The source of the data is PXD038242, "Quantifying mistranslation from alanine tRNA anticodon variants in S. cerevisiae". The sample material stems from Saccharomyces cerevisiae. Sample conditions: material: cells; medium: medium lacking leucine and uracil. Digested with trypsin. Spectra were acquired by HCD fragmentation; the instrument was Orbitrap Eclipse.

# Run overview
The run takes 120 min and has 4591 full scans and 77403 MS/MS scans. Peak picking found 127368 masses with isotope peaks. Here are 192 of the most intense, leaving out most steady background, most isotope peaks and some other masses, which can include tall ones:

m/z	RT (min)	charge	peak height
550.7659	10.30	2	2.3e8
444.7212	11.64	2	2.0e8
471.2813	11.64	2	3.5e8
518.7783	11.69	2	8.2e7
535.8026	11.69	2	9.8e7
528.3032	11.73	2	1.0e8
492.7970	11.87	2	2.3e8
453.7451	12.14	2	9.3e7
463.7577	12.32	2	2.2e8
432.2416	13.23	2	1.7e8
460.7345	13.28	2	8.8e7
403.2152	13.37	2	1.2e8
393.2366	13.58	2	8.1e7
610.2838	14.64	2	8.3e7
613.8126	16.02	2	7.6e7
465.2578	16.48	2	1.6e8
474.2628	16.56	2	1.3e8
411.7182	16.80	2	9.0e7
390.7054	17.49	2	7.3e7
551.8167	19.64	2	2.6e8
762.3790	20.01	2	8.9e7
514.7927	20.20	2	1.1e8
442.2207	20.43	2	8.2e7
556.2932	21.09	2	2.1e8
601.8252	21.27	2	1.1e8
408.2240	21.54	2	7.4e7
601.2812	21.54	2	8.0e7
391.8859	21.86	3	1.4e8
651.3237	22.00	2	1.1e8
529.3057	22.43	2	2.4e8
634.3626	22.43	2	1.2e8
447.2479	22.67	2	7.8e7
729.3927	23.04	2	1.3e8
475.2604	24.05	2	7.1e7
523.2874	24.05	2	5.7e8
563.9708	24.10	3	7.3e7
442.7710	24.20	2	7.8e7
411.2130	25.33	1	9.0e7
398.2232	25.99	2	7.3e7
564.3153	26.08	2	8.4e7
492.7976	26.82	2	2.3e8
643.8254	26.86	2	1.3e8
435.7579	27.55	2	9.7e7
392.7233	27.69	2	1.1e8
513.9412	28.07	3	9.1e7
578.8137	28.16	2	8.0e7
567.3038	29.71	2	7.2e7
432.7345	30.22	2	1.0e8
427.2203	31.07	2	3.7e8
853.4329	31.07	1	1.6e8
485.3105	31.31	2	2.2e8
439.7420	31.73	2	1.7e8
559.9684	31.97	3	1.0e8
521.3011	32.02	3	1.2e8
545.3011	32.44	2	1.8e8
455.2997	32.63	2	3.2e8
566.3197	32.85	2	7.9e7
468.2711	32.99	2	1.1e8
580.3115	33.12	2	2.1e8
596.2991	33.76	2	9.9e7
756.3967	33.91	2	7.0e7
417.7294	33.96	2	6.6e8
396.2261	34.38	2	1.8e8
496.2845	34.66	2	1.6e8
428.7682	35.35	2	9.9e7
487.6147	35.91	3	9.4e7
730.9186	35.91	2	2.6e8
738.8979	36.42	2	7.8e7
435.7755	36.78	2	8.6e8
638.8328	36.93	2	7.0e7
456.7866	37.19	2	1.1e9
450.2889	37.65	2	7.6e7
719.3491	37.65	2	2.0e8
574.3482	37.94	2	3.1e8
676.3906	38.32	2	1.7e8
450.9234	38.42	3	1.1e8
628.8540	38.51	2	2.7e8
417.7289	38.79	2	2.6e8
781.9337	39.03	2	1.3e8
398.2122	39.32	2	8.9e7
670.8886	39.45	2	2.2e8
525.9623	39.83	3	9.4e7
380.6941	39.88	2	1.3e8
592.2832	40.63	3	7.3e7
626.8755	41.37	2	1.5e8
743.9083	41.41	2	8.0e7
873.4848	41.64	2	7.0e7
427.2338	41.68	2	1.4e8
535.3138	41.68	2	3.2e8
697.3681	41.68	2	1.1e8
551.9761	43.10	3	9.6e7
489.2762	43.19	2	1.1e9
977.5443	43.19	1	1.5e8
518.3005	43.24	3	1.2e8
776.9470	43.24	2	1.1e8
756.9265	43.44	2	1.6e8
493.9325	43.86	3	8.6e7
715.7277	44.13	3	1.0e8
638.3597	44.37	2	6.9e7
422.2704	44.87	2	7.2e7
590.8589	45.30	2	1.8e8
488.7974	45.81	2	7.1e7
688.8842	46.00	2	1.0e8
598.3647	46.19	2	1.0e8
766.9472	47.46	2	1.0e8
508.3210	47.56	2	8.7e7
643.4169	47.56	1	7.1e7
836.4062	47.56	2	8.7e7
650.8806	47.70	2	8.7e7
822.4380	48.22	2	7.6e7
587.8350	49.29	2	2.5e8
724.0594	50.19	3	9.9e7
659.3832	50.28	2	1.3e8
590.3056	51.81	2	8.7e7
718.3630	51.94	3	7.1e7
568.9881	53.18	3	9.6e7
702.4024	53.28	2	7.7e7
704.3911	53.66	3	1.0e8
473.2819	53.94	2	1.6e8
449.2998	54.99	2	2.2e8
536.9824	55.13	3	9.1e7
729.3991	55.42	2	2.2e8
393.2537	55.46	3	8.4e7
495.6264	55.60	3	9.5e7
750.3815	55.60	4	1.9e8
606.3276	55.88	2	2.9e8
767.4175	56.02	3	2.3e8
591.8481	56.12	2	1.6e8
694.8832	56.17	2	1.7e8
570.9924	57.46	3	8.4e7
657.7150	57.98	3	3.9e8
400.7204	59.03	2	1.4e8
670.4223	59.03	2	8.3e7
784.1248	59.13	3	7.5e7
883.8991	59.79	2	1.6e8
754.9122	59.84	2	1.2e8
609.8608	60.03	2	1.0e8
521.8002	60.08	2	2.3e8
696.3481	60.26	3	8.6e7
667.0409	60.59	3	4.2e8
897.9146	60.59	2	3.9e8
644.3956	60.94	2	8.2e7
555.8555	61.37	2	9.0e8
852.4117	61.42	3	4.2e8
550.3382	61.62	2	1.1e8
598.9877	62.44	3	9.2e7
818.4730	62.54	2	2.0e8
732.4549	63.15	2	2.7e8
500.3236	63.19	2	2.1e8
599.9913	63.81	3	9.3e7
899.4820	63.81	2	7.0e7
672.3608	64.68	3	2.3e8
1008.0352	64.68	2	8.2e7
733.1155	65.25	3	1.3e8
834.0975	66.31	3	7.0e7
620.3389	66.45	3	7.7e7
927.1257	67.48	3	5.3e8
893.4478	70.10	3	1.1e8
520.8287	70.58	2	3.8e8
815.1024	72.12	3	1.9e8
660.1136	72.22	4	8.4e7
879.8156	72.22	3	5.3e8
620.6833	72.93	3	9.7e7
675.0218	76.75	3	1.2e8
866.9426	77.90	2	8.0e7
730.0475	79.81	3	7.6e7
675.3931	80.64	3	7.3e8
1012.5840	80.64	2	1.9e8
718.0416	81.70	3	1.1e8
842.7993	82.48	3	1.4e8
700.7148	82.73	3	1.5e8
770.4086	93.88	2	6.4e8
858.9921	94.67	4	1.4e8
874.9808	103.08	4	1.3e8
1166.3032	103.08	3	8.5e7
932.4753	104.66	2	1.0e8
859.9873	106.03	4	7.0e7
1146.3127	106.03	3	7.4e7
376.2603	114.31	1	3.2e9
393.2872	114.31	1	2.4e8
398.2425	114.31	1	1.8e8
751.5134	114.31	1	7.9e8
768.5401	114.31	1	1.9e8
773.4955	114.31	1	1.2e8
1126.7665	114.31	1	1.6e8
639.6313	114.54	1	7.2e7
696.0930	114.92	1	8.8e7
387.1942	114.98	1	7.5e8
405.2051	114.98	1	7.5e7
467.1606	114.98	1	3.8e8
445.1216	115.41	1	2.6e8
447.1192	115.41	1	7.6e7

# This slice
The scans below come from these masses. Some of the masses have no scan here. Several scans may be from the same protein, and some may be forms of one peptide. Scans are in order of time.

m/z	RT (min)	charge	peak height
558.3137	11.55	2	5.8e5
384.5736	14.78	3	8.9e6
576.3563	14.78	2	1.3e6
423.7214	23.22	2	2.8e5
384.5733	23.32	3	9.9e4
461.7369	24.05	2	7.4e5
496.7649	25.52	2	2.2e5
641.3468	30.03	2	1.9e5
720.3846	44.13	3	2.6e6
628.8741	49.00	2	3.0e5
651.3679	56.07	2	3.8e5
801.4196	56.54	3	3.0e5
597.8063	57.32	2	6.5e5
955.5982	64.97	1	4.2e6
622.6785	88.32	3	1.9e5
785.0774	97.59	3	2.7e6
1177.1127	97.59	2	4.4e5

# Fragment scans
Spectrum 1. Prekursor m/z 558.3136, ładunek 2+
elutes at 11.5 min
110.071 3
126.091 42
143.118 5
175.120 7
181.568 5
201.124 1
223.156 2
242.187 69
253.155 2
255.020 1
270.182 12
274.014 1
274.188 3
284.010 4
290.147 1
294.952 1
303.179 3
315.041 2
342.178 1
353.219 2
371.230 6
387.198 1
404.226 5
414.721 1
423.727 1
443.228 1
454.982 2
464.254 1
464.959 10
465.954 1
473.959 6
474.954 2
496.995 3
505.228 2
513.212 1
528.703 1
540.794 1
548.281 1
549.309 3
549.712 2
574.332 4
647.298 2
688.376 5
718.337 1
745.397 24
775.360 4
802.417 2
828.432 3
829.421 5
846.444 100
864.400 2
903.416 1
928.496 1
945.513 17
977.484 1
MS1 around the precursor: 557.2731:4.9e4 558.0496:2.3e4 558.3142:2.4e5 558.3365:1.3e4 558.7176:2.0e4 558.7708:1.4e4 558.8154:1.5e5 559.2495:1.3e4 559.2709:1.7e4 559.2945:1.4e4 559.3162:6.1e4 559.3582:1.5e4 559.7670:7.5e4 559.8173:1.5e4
Best hit: K(ac)VTGNK(ac)TQR (prob. 0.90)
Protein: Factor arrest protein 11 (FAR11, P53917)
Peak annotations: imm K(ac)-NH3 126.091 | a1+ 143.118 | y1+ 175.120 | int. VT 201.124 | a2+ 242.187 | b2-NH3+ 253.155 | b2+ 270.182 | y2+ 303.179 | int. GNK(ac) 342.178 | b3-H2O+ 353.219 | b3+ 371.230 | y3-NH3+ 387.198 | y3+ 404.226 | y7-H2O++ 414.721 | y7++ 423.727 | int. TGNK(ac) 443.228 | y8-H2O++ 464.254 | prec-H2O++ 549.309 | y4+ 574.332 | y5+ 688.376 | y6+ 745.397 | y7-H2O+ 828.432 | y7-NH3+ 829.421 | y7+ 846.444 | y8+ 945.513

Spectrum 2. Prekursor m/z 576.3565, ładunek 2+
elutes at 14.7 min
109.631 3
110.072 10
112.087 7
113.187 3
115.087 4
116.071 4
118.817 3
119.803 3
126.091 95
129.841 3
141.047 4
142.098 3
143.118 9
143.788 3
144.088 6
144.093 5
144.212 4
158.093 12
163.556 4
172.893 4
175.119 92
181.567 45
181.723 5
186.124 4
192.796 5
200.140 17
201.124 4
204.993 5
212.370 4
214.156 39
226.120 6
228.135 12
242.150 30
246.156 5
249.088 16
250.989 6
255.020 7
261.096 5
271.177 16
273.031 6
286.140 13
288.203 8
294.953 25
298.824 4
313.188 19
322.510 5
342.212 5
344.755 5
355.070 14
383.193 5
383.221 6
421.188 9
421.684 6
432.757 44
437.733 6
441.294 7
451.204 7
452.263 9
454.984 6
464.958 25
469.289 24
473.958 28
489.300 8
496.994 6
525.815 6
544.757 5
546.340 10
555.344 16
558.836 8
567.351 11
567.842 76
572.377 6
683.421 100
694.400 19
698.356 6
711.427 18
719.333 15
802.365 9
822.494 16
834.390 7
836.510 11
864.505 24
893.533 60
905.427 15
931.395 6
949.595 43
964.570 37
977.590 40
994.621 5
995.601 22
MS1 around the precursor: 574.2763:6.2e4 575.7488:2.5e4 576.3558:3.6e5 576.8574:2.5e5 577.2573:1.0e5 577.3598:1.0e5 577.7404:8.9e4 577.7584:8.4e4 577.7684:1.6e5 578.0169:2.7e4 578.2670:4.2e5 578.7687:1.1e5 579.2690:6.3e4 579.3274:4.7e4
Best hit: K(ac)AARPQK(ac)LR (prob. 0.90)
Protein: Large ribosomal subunit protein eL6A (RPL6A, Q02326)
Peak annotations: imm R-NH3 112.087 | imm K(ac)-NH3 126.091 | a1+ 143.118 | y1-NH3+ 158.093 | y1+ 175.119 | a2+ 214.156 | int. PQ 226.120 | b2+ 242.150 | y2-NH3+ 271.177 | y2+ 288.203 | b3+ 313.188 | y5++ 342.212 | b7++ 432.757 | a4+ 441.294 | b4-NH3+ 452.263 | b4+ 469.289 | b8++ 489.300 | prec-H2O++ 567.351 | prec-NH3++ 567.842 | y5+ 683.421 | b6+ 694.400 | y6-NH3+ 822.494 | a7+ 836.510 | b7+ 864.505 | y7-NH3+ 893.533 | a8+ 949.595 | y8-NH3+ 964.570 | b8+ 977.590

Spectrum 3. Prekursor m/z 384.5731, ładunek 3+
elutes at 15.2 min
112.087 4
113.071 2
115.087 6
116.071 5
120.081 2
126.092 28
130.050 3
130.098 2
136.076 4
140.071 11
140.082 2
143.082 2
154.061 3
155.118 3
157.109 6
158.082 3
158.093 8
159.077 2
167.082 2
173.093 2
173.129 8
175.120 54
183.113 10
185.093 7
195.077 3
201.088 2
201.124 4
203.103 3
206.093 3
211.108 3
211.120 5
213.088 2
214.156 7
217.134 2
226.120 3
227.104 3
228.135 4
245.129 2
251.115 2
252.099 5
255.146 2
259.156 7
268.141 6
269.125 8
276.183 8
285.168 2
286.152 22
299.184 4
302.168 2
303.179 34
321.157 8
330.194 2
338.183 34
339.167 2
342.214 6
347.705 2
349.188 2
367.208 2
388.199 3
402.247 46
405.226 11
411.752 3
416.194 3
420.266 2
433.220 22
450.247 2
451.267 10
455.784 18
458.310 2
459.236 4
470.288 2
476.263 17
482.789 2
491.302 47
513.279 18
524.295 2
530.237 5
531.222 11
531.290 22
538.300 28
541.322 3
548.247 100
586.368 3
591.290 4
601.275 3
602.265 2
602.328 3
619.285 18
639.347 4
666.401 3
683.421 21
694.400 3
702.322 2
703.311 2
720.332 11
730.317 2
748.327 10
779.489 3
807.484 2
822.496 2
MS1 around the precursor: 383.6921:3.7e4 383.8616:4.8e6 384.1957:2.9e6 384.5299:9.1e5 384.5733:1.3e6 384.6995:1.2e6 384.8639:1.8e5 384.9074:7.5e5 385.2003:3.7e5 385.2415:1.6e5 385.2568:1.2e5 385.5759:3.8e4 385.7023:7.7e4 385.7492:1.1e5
The same neutral mass as scan 2, in a different charge state and at about the same time. The peaks in common include that scan's b6+, y1+, y5+ and y5++.
Best hit: K(ac)AARPQK(ac)LR (prob. 0.90)
Protein: Large ribosomal subunit protein eL6A (RPL6A, Q02326)
Peak annotations: imm R-NH3 112.087 | imm K(ac)-NH3 126.092 | y1-H2O+ 157.109 | y1-NH3+ 158.093 | y1+ 175.120 | a2+ 214.156 | int. AAR 299.184 | y5++ 342.214 | b6++ 347.705 | y6-NH3++ 411.752 | y6++ 420.266 | y7++ 455.784 | y3+ 458.310 | y8-NH3++ 482.789 | y8++ 491.302 | y4+ 586.368 | y5-NH3+ 666.401 | y5+ 683.421 | b6+ 694.400 | y6-NH3+ 822.496

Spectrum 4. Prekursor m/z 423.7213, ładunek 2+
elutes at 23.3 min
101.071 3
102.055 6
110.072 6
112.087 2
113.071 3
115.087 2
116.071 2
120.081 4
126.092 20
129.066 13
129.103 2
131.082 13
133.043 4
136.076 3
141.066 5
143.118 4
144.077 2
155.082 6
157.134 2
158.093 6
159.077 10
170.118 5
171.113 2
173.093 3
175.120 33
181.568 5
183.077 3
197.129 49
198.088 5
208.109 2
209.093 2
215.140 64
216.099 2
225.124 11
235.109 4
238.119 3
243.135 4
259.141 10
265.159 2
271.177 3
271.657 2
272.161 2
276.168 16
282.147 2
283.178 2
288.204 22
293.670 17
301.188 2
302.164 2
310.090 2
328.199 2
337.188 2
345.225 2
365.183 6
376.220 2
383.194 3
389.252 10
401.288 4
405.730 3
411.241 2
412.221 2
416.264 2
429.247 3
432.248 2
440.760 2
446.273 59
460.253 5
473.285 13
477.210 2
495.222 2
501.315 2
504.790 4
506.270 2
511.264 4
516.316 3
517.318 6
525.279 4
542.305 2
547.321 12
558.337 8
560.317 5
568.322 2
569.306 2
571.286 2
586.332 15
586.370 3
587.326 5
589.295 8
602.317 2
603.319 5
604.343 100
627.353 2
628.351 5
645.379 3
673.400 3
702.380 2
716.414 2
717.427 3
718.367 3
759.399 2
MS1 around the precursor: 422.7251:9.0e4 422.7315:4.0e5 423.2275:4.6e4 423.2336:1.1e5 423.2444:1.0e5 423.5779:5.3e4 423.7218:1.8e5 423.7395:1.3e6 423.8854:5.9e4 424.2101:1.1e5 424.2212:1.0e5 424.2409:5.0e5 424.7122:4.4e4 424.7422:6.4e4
Best hit: SGLEGDIR (prob. 0.90)
Protein: Factor arrest protein 11 (FAR11, P53917)
Peak annotations: imm E 102.055 | imm R-NH3 112.087 | y1-NH3+ 158.093 | y1+ 175.120 | y2-NH3+ 271.177 | y2+ 288.204 | y4+ 460.253 | y5-H2O+ 571.286 | y5+ 589.295 | y6+ 702.380 | y7+ 759.399

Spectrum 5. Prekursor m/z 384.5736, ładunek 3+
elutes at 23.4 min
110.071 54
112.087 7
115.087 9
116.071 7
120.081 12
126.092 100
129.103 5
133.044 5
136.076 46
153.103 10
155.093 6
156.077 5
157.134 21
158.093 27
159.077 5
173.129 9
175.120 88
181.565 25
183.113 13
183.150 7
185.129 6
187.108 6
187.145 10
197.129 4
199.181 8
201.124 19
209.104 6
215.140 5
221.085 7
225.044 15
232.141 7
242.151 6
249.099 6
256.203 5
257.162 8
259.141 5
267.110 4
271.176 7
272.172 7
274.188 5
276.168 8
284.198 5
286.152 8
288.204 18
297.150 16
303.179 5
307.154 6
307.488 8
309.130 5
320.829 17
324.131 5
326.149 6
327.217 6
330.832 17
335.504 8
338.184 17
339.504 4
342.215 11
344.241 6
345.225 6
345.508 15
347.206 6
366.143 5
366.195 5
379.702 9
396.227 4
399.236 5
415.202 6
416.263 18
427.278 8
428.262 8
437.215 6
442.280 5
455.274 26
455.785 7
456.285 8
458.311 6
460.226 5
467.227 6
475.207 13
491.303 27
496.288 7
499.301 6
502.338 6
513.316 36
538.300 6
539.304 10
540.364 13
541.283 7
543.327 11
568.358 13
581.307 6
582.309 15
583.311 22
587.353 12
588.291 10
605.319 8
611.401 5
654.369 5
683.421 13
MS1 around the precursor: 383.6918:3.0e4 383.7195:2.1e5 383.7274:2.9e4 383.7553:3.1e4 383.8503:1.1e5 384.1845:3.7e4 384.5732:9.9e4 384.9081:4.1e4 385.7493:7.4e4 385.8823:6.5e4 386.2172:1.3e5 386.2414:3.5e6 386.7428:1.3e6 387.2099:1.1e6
The same neutral mass as scan 2, at another charge, but 9 min later. Recurring here: scan 2's b2+, y1+, y2+, y5+ and y5++.
Best hit: K(ac)AARPQK(ac)LR (prob. 0.90)
Protein: Large ribosomal subunit protein eL6A (RPL6A, Q02326)
Peak annotations: imm R-NH3 112.087 | imm K(ac)-NH3 126.092 | y1-NH3+ 158.093 | y1+ 175.120 | b2+ 242.151 | y2-NH3+ 271.176 | y2+ 288.204 | y5++ 342.215 | y7++ 455.785 | y3+ 458.311 | y8++ 491.303 | y4-H2O+ 568.358 | y5+ 683.421

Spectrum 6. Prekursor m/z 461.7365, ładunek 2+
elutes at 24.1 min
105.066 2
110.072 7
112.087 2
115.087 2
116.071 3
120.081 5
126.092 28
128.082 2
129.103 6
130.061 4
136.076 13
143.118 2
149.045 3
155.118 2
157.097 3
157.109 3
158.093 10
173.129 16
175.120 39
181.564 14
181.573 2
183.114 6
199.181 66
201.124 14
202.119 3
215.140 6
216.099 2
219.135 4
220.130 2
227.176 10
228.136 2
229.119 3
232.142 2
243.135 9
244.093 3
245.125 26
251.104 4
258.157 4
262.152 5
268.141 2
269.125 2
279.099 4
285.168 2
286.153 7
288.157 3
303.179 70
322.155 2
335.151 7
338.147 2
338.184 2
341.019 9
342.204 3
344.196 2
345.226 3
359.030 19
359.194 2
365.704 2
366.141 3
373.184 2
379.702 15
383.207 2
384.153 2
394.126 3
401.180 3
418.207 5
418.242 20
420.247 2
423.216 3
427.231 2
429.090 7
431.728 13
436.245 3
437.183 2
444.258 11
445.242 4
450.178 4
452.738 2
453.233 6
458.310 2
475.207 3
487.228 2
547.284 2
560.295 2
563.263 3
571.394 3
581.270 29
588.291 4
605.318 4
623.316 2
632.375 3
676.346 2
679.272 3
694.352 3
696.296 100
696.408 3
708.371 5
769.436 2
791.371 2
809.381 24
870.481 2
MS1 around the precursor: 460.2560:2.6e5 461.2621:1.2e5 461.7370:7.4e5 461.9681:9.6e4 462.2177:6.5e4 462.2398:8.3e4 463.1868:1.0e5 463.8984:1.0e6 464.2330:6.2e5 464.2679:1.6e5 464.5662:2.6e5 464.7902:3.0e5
Best hit: LIDYDQR (prob. 0.99)
Protein: Histone-lysine N-methyltransferase, H3 lysine-36 specific (SET2, P46995)
Peak annotations: imm R-NH3 112.087 | imm Y 136.076 | y1-H2O+ 157.109 | y1-NH3+ 158.093 | y1+ 175.120 | a2+ 199.181 | int. ID-CO 201.124 | int. DQ-CO 216.099 | b2+ 227.176 | int. ID 229.119 | int. DQ 244.093 | int. DY-CO 251.104 | int. DY 279.099 | y2-H2O+ 285.168 | y2-NH3+ 286.153 | y2+ 303.179 | b3+ 342.204 | int. DYD 394.126 | y3-NH3+ 401.180 | y3+ 418.207 | y4-H2O+ 563.263 | y4+ 581.270 | y5-NH3+ 679.272 | y5+ 696.296 | y6-H2O+ 791.371 | y6+ 809.381

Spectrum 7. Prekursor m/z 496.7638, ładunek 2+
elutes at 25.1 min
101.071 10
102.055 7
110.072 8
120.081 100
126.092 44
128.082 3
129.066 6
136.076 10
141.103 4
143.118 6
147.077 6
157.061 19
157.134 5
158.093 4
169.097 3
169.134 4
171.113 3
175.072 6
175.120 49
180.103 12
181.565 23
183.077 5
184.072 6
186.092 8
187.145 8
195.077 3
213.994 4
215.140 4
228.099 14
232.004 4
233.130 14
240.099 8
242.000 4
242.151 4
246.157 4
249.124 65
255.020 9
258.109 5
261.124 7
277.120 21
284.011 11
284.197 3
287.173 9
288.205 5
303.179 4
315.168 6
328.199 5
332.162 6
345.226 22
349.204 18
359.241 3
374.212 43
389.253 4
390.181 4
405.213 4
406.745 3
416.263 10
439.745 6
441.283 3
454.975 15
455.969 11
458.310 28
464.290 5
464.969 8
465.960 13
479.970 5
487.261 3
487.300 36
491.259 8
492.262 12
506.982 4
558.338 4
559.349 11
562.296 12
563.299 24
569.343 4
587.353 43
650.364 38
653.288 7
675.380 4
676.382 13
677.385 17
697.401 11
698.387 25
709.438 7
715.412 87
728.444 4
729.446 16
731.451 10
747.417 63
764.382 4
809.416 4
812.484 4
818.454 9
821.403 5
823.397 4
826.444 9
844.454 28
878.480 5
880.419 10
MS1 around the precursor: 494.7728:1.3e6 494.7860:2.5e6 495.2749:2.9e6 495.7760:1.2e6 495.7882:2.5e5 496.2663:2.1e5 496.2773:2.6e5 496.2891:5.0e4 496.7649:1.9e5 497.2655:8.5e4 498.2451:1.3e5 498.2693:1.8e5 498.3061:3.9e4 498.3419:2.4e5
Best hit: SSAPYALQR (prob. 0.99)
Protein: Factor arrest protein 11 (FAR11, P53917)
Peak annotations: imm Q 101.071 | imm Y 136.076 | a2+ 147.077 | b2-H2O+ 157.061 | y1-NH3+ 158.093 | b2+ 175.072 | y1+ 175.120 | b3-H2O+ 228.099 | y2+ 303.179 | int. APY 332.162 | y6++ 374.212 | y3+ 416.263 | y4+ 487.300 | y5+ 650.364 | y6+ 747.417 | y7+ 818.454
Apparently also in the isolation window: GSGLIAGATSR [z=2] - b4+ 315.168 | y5+ 491.259 | y6+ 562.296 | y7+ 675.380

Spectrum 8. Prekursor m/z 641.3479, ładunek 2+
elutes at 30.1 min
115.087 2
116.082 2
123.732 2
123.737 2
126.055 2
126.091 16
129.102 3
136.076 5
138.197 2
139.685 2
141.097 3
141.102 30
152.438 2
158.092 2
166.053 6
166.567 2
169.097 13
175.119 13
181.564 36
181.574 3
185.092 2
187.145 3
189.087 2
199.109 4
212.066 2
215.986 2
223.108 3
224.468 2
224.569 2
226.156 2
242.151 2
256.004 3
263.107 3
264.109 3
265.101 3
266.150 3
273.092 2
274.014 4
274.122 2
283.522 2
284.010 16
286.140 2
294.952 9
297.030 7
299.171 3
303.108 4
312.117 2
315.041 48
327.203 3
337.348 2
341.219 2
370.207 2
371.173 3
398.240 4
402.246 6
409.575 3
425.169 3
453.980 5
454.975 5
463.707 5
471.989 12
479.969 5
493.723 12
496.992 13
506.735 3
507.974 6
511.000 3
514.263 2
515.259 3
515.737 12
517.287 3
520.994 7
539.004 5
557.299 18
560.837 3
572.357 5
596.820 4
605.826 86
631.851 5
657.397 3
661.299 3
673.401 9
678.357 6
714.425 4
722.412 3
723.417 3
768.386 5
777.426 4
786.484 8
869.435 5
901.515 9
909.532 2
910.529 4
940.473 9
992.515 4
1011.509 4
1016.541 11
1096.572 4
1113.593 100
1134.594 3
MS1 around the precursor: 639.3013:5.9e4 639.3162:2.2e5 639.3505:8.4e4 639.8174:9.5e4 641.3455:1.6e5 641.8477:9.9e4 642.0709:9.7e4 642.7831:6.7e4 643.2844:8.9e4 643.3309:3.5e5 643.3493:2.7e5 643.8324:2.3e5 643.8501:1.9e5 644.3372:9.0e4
Best hit: APPDDLTK(ac)GK(ac)R (prob. 0.90)
Protein: Histone-lysine N-methyltransferase, H3 lysine-36 specific (SET2, P46995)
Peak annotations: imm K(ac)-NH3 126.091 | a2+ 141.102 | y1-NH3+ 158.092 | b2+ 169.097 | y1+ 175.119 | b3+ 266.150 | int. K(ac)GK(ac) 398.240 | y3+ 402.246 | int. PPDD 425.169 | y9++ 557.299 | y4+ 572.357 | y10-H2O++ 596.820 | y10++ 605.826 | y5+ 673.401 | y6+ 786.484 | y7+ 901.515 | y8+ 1016.541 | y9-NH3+ 1096.572 | y9+ 1113.593

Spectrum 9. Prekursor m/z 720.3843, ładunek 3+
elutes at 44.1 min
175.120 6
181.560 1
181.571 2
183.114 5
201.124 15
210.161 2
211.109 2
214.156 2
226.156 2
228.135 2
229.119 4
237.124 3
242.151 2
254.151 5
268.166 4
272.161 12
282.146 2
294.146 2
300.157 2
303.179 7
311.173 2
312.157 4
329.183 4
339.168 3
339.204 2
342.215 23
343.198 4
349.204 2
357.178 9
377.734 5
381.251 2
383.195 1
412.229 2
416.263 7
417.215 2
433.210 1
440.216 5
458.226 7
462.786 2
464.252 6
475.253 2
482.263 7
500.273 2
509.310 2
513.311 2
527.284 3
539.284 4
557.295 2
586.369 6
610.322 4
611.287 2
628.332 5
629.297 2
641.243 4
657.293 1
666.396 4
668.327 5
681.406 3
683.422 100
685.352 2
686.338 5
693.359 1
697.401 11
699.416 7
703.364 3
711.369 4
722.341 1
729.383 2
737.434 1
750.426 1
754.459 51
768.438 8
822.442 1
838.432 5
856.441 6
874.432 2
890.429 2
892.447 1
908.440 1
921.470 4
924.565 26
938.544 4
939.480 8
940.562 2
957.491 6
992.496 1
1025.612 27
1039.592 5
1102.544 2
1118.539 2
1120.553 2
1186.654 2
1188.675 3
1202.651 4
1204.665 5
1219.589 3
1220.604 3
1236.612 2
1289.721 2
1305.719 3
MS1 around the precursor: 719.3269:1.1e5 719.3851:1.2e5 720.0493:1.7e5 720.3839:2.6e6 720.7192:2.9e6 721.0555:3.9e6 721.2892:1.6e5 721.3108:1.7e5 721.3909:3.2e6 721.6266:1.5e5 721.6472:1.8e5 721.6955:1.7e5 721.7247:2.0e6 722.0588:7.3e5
Best hit: no confident match

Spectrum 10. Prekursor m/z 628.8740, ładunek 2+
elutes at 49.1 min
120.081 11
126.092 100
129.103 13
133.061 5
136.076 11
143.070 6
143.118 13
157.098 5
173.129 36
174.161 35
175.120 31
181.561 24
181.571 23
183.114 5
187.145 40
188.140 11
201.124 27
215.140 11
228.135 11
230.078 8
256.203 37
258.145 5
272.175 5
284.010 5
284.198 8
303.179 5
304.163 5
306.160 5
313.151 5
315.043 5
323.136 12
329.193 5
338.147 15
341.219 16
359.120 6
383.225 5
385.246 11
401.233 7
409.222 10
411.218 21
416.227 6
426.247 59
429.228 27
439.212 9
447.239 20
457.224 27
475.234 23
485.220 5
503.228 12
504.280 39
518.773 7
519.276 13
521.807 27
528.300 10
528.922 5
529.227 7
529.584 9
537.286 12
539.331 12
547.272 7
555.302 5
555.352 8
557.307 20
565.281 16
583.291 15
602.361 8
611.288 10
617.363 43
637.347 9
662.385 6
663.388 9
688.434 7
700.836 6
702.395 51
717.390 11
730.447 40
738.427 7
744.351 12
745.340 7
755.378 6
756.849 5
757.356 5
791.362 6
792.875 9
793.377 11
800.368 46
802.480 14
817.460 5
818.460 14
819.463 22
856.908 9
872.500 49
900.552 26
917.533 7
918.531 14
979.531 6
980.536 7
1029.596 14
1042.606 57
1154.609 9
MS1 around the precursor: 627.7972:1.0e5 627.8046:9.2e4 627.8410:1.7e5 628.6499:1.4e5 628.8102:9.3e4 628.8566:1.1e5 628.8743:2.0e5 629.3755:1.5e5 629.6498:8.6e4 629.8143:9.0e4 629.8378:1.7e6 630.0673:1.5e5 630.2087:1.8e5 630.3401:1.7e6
Best hit: TIK(ac)K(ac)YIPGPR (prob. 0.90)
Protein: Eisosome protein SEG2 (SEG2, P34250)
Peak annotations: imm K(ac)-NH3 126.092 | imm Y 136.076 | imm K(ac) 143.118 | y1+ 175.120 | a2+ 187.145 | b2+ 215.140 | y2+ 272.175 | y3+ 329.193 | b3+ 385.246 | y4-NH3+ 409.222 | y4+ 426.247 | int. K(ac)K(ac)Y 504.280 | y8++ 521.807 | y5+ 539.331 | b4+ 555.352 | int. IK(ac)K(ac)Y 617.363 | y6+ 702.395 | y7+ 872.500 | y8+ 1042.606

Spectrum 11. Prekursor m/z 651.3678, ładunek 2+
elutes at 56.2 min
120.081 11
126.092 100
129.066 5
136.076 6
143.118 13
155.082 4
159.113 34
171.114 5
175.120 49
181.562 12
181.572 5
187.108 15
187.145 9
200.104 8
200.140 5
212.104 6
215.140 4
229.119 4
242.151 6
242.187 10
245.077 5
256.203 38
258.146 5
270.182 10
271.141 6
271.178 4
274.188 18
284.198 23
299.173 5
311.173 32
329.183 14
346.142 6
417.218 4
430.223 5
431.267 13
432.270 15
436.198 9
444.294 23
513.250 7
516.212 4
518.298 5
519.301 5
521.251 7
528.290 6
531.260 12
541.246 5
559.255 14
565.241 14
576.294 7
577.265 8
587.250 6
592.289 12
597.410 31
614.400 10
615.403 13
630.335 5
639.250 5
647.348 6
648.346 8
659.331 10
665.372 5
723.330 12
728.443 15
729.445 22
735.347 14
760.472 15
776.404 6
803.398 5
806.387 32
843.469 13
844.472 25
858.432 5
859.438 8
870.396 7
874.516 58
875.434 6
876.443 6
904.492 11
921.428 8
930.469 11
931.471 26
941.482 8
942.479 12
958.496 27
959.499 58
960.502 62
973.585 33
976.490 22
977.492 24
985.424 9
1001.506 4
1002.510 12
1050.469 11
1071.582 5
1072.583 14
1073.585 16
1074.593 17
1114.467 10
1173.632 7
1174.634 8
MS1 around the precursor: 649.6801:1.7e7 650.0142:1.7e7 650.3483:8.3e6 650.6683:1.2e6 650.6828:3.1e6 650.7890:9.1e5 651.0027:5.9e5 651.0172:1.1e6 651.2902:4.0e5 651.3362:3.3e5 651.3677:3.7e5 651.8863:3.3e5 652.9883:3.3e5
Best hit: unknown

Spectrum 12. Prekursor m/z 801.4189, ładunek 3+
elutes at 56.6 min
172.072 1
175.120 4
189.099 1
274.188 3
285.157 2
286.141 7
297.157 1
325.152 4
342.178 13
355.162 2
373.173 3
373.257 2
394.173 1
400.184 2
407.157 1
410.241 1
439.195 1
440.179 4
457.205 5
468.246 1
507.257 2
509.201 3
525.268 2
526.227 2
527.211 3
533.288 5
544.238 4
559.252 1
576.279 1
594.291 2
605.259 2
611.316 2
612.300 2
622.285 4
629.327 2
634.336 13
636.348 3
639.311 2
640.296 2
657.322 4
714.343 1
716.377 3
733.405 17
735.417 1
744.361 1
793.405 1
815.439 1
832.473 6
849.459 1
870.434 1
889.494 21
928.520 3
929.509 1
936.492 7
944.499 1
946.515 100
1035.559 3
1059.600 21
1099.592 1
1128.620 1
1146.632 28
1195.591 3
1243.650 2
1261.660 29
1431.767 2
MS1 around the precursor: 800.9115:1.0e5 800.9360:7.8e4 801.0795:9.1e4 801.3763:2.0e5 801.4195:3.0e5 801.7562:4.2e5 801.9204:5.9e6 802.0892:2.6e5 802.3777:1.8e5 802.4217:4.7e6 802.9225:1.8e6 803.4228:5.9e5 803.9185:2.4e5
Best hit: no reliable match

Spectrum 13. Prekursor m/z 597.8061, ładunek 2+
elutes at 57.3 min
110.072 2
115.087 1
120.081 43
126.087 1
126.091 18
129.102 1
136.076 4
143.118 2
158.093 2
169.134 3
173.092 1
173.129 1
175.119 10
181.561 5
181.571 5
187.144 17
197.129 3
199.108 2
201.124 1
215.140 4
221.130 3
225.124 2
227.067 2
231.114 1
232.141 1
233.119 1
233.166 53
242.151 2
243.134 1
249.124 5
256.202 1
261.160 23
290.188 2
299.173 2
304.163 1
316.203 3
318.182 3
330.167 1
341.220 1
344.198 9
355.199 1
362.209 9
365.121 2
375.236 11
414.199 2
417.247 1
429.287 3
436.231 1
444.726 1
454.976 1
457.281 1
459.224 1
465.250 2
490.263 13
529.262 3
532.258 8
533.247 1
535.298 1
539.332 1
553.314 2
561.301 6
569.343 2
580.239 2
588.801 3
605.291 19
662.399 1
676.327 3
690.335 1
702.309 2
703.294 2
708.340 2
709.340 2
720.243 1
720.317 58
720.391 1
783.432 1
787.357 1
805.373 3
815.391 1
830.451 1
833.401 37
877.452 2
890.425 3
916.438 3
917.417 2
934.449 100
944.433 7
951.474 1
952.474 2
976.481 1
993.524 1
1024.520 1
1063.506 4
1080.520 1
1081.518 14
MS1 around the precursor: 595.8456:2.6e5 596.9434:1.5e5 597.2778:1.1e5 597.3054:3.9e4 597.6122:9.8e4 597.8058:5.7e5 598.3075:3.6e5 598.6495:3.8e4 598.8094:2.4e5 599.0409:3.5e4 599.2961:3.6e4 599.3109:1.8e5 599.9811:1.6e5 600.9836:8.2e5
Best hit: LFTIDDDSLR (prob. 0.99)
Protein: Histone-lysine N-methyltransferase, H3 lysine-36 specific (SET2, P46995)
Peak annotations: imm F 120.081 | y1-NH3+ 158.093 | int. SL-CO 173.129 | y1+ 175.119 | int. TI-CO 187.144 | int. TI-H2O 197.129 | int. SL 201.124 | int. TI 215.140 | int. FT-CO 221.130 | int. FT-H2O 231.114 | a2+ 233.166 | int. FT 249.124 | b2+ 261.160 | int. TID 330.167 | b3-H2O+ 344.198 | b3+ 362.209 | y3+ 375.236 | b4-H2O+ 457.281 | y4+ 490.263 | y9-H2O++ 532.258 | prec-H2O++ 588.801 | y5+ 605.291 | y6-H2O+ 702.309 | y6-NH3+ 703.294 | y6+ 720.317 | y7-H2O+ 815.391 | y7+ 833.401 | y8-H2O+ 916.438 | y8-NH3+ 917.417 | y8+ 934.449 | y9-H2O+ 1063.506 | y9+ 1081.518

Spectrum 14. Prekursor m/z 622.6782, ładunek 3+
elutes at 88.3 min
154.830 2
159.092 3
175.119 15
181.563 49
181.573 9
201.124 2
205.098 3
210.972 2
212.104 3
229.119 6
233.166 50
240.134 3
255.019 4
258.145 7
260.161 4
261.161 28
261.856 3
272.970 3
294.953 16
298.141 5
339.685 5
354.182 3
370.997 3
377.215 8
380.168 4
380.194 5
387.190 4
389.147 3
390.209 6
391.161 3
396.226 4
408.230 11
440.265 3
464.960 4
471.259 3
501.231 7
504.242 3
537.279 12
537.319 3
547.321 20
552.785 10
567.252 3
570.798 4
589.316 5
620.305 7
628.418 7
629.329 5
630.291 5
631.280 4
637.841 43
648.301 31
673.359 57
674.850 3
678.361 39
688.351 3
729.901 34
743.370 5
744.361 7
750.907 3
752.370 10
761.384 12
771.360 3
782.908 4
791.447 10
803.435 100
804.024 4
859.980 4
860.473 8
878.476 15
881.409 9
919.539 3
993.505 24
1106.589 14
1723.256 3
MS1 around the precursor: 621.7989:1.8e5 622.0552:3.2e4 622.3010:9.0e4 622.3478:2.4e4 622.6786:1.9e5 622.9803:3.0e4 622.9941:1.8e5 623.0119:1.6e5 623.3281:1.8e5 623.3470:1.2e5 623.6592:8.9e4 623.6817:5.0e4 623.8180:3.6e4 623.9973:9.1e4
Best hit: no reliable match

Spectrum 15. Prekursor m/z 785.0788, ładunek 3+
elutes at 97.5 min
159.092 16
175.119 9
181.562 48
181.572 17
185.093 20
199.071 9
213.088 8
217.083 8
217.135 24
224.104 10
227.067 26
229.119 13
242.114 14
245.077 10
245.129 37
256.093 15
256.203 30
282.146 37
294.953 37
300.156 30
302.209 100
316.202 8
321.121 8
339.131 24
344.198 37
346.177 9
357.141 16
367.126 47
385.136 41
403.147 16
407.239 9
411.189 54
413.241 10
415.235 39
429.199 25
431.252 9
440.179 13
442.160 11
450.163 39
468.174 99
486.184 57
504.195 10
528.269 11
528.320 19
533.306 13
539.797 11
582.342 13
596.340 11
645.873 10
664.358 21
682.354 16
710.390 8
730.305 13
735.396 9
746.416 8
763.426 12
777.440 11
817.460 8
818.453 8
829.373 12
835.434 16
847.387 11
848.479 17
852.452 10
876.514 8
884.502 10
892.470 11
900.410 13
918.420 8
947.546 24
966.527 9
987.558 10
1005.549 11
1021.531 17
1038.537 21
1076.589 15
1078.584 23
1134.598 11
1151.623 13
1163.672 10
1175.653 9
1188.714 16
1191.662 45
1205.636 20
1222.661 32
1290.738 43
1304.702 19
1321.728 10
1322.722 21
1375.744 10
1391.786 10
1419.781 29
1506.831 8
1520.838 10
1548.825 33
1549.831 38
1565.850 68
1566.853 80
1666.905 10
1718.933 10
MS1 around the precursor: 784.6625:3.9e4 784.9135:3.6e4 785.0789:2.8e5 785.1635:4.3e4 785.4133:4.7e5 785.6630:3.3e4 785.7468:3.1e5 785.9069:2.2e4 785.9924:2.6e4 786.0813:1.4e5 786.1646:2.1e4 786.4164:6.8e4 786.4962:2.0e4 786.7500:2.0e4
Best hit: EDGTTPFVAIWK(ac)HGIVEEK(ac)I (prob. 0.90)
Protein: Translationally-controlled tumor protein homolog (TMA19, P35691)
Peak annotations: imm W 159.092 | a2+ 217.083 | b2-H2O+ 227.067 | b2+ 245.077 | int. TTP-H2O 282.146 | int. TTP 300.156 | y2+ 302.209 | int. PFV 344.198 | int. TPF 346.177 | b4-H2O+ 385.136 | b4+ 403.147 | int. HGIV 407.239 | int. EEK(ac)-H2O 411.189 | y3-H2O+ 413.241 | y7++ 415.235 | int. EEK(ac) 429.199 | y3+ 431.252 | b5-H2O+ 486.184 | b5+ 504.195 | int. VEEK(ac) 528.269 | int. PFVAI 528.320 | b7-H2O+ 730.305 | b8-H2O+ 829.373 | b8+ 847.387 | b9-H2O+ 900.410 | b9+ 918.420 | y8+ 966.527 | y10-H2O+ 1304.702 | y10+ 1322.722 | y12+ 1506.831

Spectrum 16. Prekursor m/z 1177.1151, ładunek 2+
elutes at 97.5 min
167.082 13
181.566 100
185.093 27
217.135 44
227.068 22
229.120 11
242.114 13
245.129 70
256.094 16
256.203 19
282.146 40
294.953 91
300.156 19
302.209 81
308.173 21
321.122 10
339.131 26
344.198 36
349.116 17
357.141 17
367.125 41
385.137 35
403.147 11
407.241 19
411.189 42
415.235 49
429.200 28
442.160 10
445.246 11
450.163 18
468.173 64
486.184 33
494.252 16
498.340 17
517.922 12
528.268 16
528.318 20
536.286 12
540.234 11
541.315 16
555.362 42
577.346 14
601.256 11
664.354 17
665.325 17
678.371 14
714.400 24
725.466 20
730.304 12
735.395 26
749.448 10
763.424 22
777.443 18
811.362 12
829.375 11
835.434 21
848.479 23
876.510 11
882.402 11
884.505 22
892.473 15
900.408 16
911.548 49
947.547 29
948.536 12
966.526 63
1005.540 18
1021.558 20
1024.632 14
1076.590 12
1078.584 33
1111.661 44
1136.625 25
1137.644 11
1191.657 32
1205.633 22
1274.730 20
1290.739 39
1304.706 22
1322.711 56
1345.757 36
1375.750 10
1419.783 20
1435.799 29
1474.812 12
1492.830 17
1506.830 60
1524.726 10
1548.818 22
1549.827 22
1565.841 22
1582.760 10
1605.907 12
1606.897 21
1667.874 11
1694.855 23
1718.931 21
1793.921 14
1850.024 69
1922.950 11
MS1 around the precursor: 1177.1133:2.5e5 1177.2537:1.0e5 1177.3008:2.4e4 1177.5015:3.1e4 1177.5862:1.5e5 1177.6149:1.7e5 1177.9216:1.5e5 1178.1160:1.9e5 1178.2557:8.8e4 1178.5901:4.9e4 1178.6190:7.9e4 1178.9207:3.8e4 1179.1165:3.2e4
The same neutral mass as scan 15, in a different charge state and at about the same time. Shared peaks include that scan's b4+, y2+, y8+, y10+ and y12+.
Best hit: EDGTTPFVAIWK(ac)HGIVEEK(ac)I (prob. 0.90)
Protein: Translationally-controlled tumor protein homolog (TMA19, P35691)
Peak annotations: b2-H2O+ 227.068 | int. TTP-H2O 282.146 | int. TTP 300.156 | y2+ 302.209 | int. HGI 308.173 | int. PFV 344.198 | b4-H2O+ 385.137 | b4+ 403.147 | int. HGIV 407.241 | int. EEK(ac)-H2O 411.189 | int. PFVA 415.235 | int. EEK(ac) 429.200 | int. TPFV 445.246 | b5-H2O+ 486.184 | int. WK(ac)H 494.252 | int. VEEK(ac) 528.268 | int. PFVAI 528.318 | int. AIWK(ac) 541.315 | b6+ 601.256 | int. PFVAIW 714.400 | b7-H2O+ 730.304 | b8-H2O+ 829.375 | b9-H2O+ 900.408 | y8+ 966.526 | y9+ 1136.625 | y10-H2O+ 1304.706 | y10+ 1322.711 | y11+ 1435.799 | y12+ 1506.830 | y13+ 1605.907 | y13+ isotope 1606.897 | b15+ 1694.855 | b16+ 1793.921 | y15+ 1850.024 | b17+ 1922.950

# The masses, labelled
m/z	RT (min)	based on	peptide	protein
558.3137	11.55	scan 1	K(ac)VTGNK(ac)TQR	FAR11
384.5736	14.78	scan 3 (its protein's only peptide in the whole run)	K(ac)AARPQK(ac)LR	RPL6A (rests on one peptide)
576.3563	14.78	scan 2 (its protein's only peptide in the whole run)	K(ac)AARPQK(ac)LR	RPL6A (rests on one peptide)
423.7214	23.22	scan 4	SGLEGDIR	FAR11
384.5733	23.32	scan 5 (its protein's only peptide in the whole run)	K(ac)AARPQK(ac)LR	RPL6A (rests on one peptide)
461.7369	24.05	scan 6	LIDYDQR	SET2
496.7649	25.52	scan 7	SSAPYALQR	FAR11
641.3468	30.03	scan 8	APPDDLTK(ac)GK(ac)R	SET2
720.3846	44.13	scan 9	no label	-
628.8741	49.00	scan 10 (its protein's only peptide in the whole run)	TIK(ac)K(ac)YIPGPR	SEG2 (rests on one peptide)
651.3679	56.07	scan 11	no label	-
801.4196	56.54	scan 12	no label	-
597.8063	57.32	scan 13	LFTIDDDSLR	SET2
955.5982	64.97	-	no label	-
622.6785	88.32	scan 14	no label	-
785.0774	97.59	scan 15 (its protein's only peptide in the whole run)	EDGTTPFVAIWK(ac)HGIVEEK(ac)I	TMA19 (rests on one peptide)
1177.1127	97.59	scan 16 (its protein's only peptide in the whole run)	EDGTTPFVAIWK(ac)HGIVEEK(ac)I	TMA19 (rests on one peptide)

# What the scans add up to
- Scans 1, 4 and 7: 3 peptides of Factor arrest protein 11 (FAR11, P53917). These scans cover residues 94-101, 210-218 and 819-827 of its 953 residues.
- Scans 6, 8 and 13: 3 peptides of Histone-lysine N-methyltransferase, H3 lysine-36 specific (SET2, P46995). These scans cover residues 163-169, 350-359 and 681-691 of its 733 residues.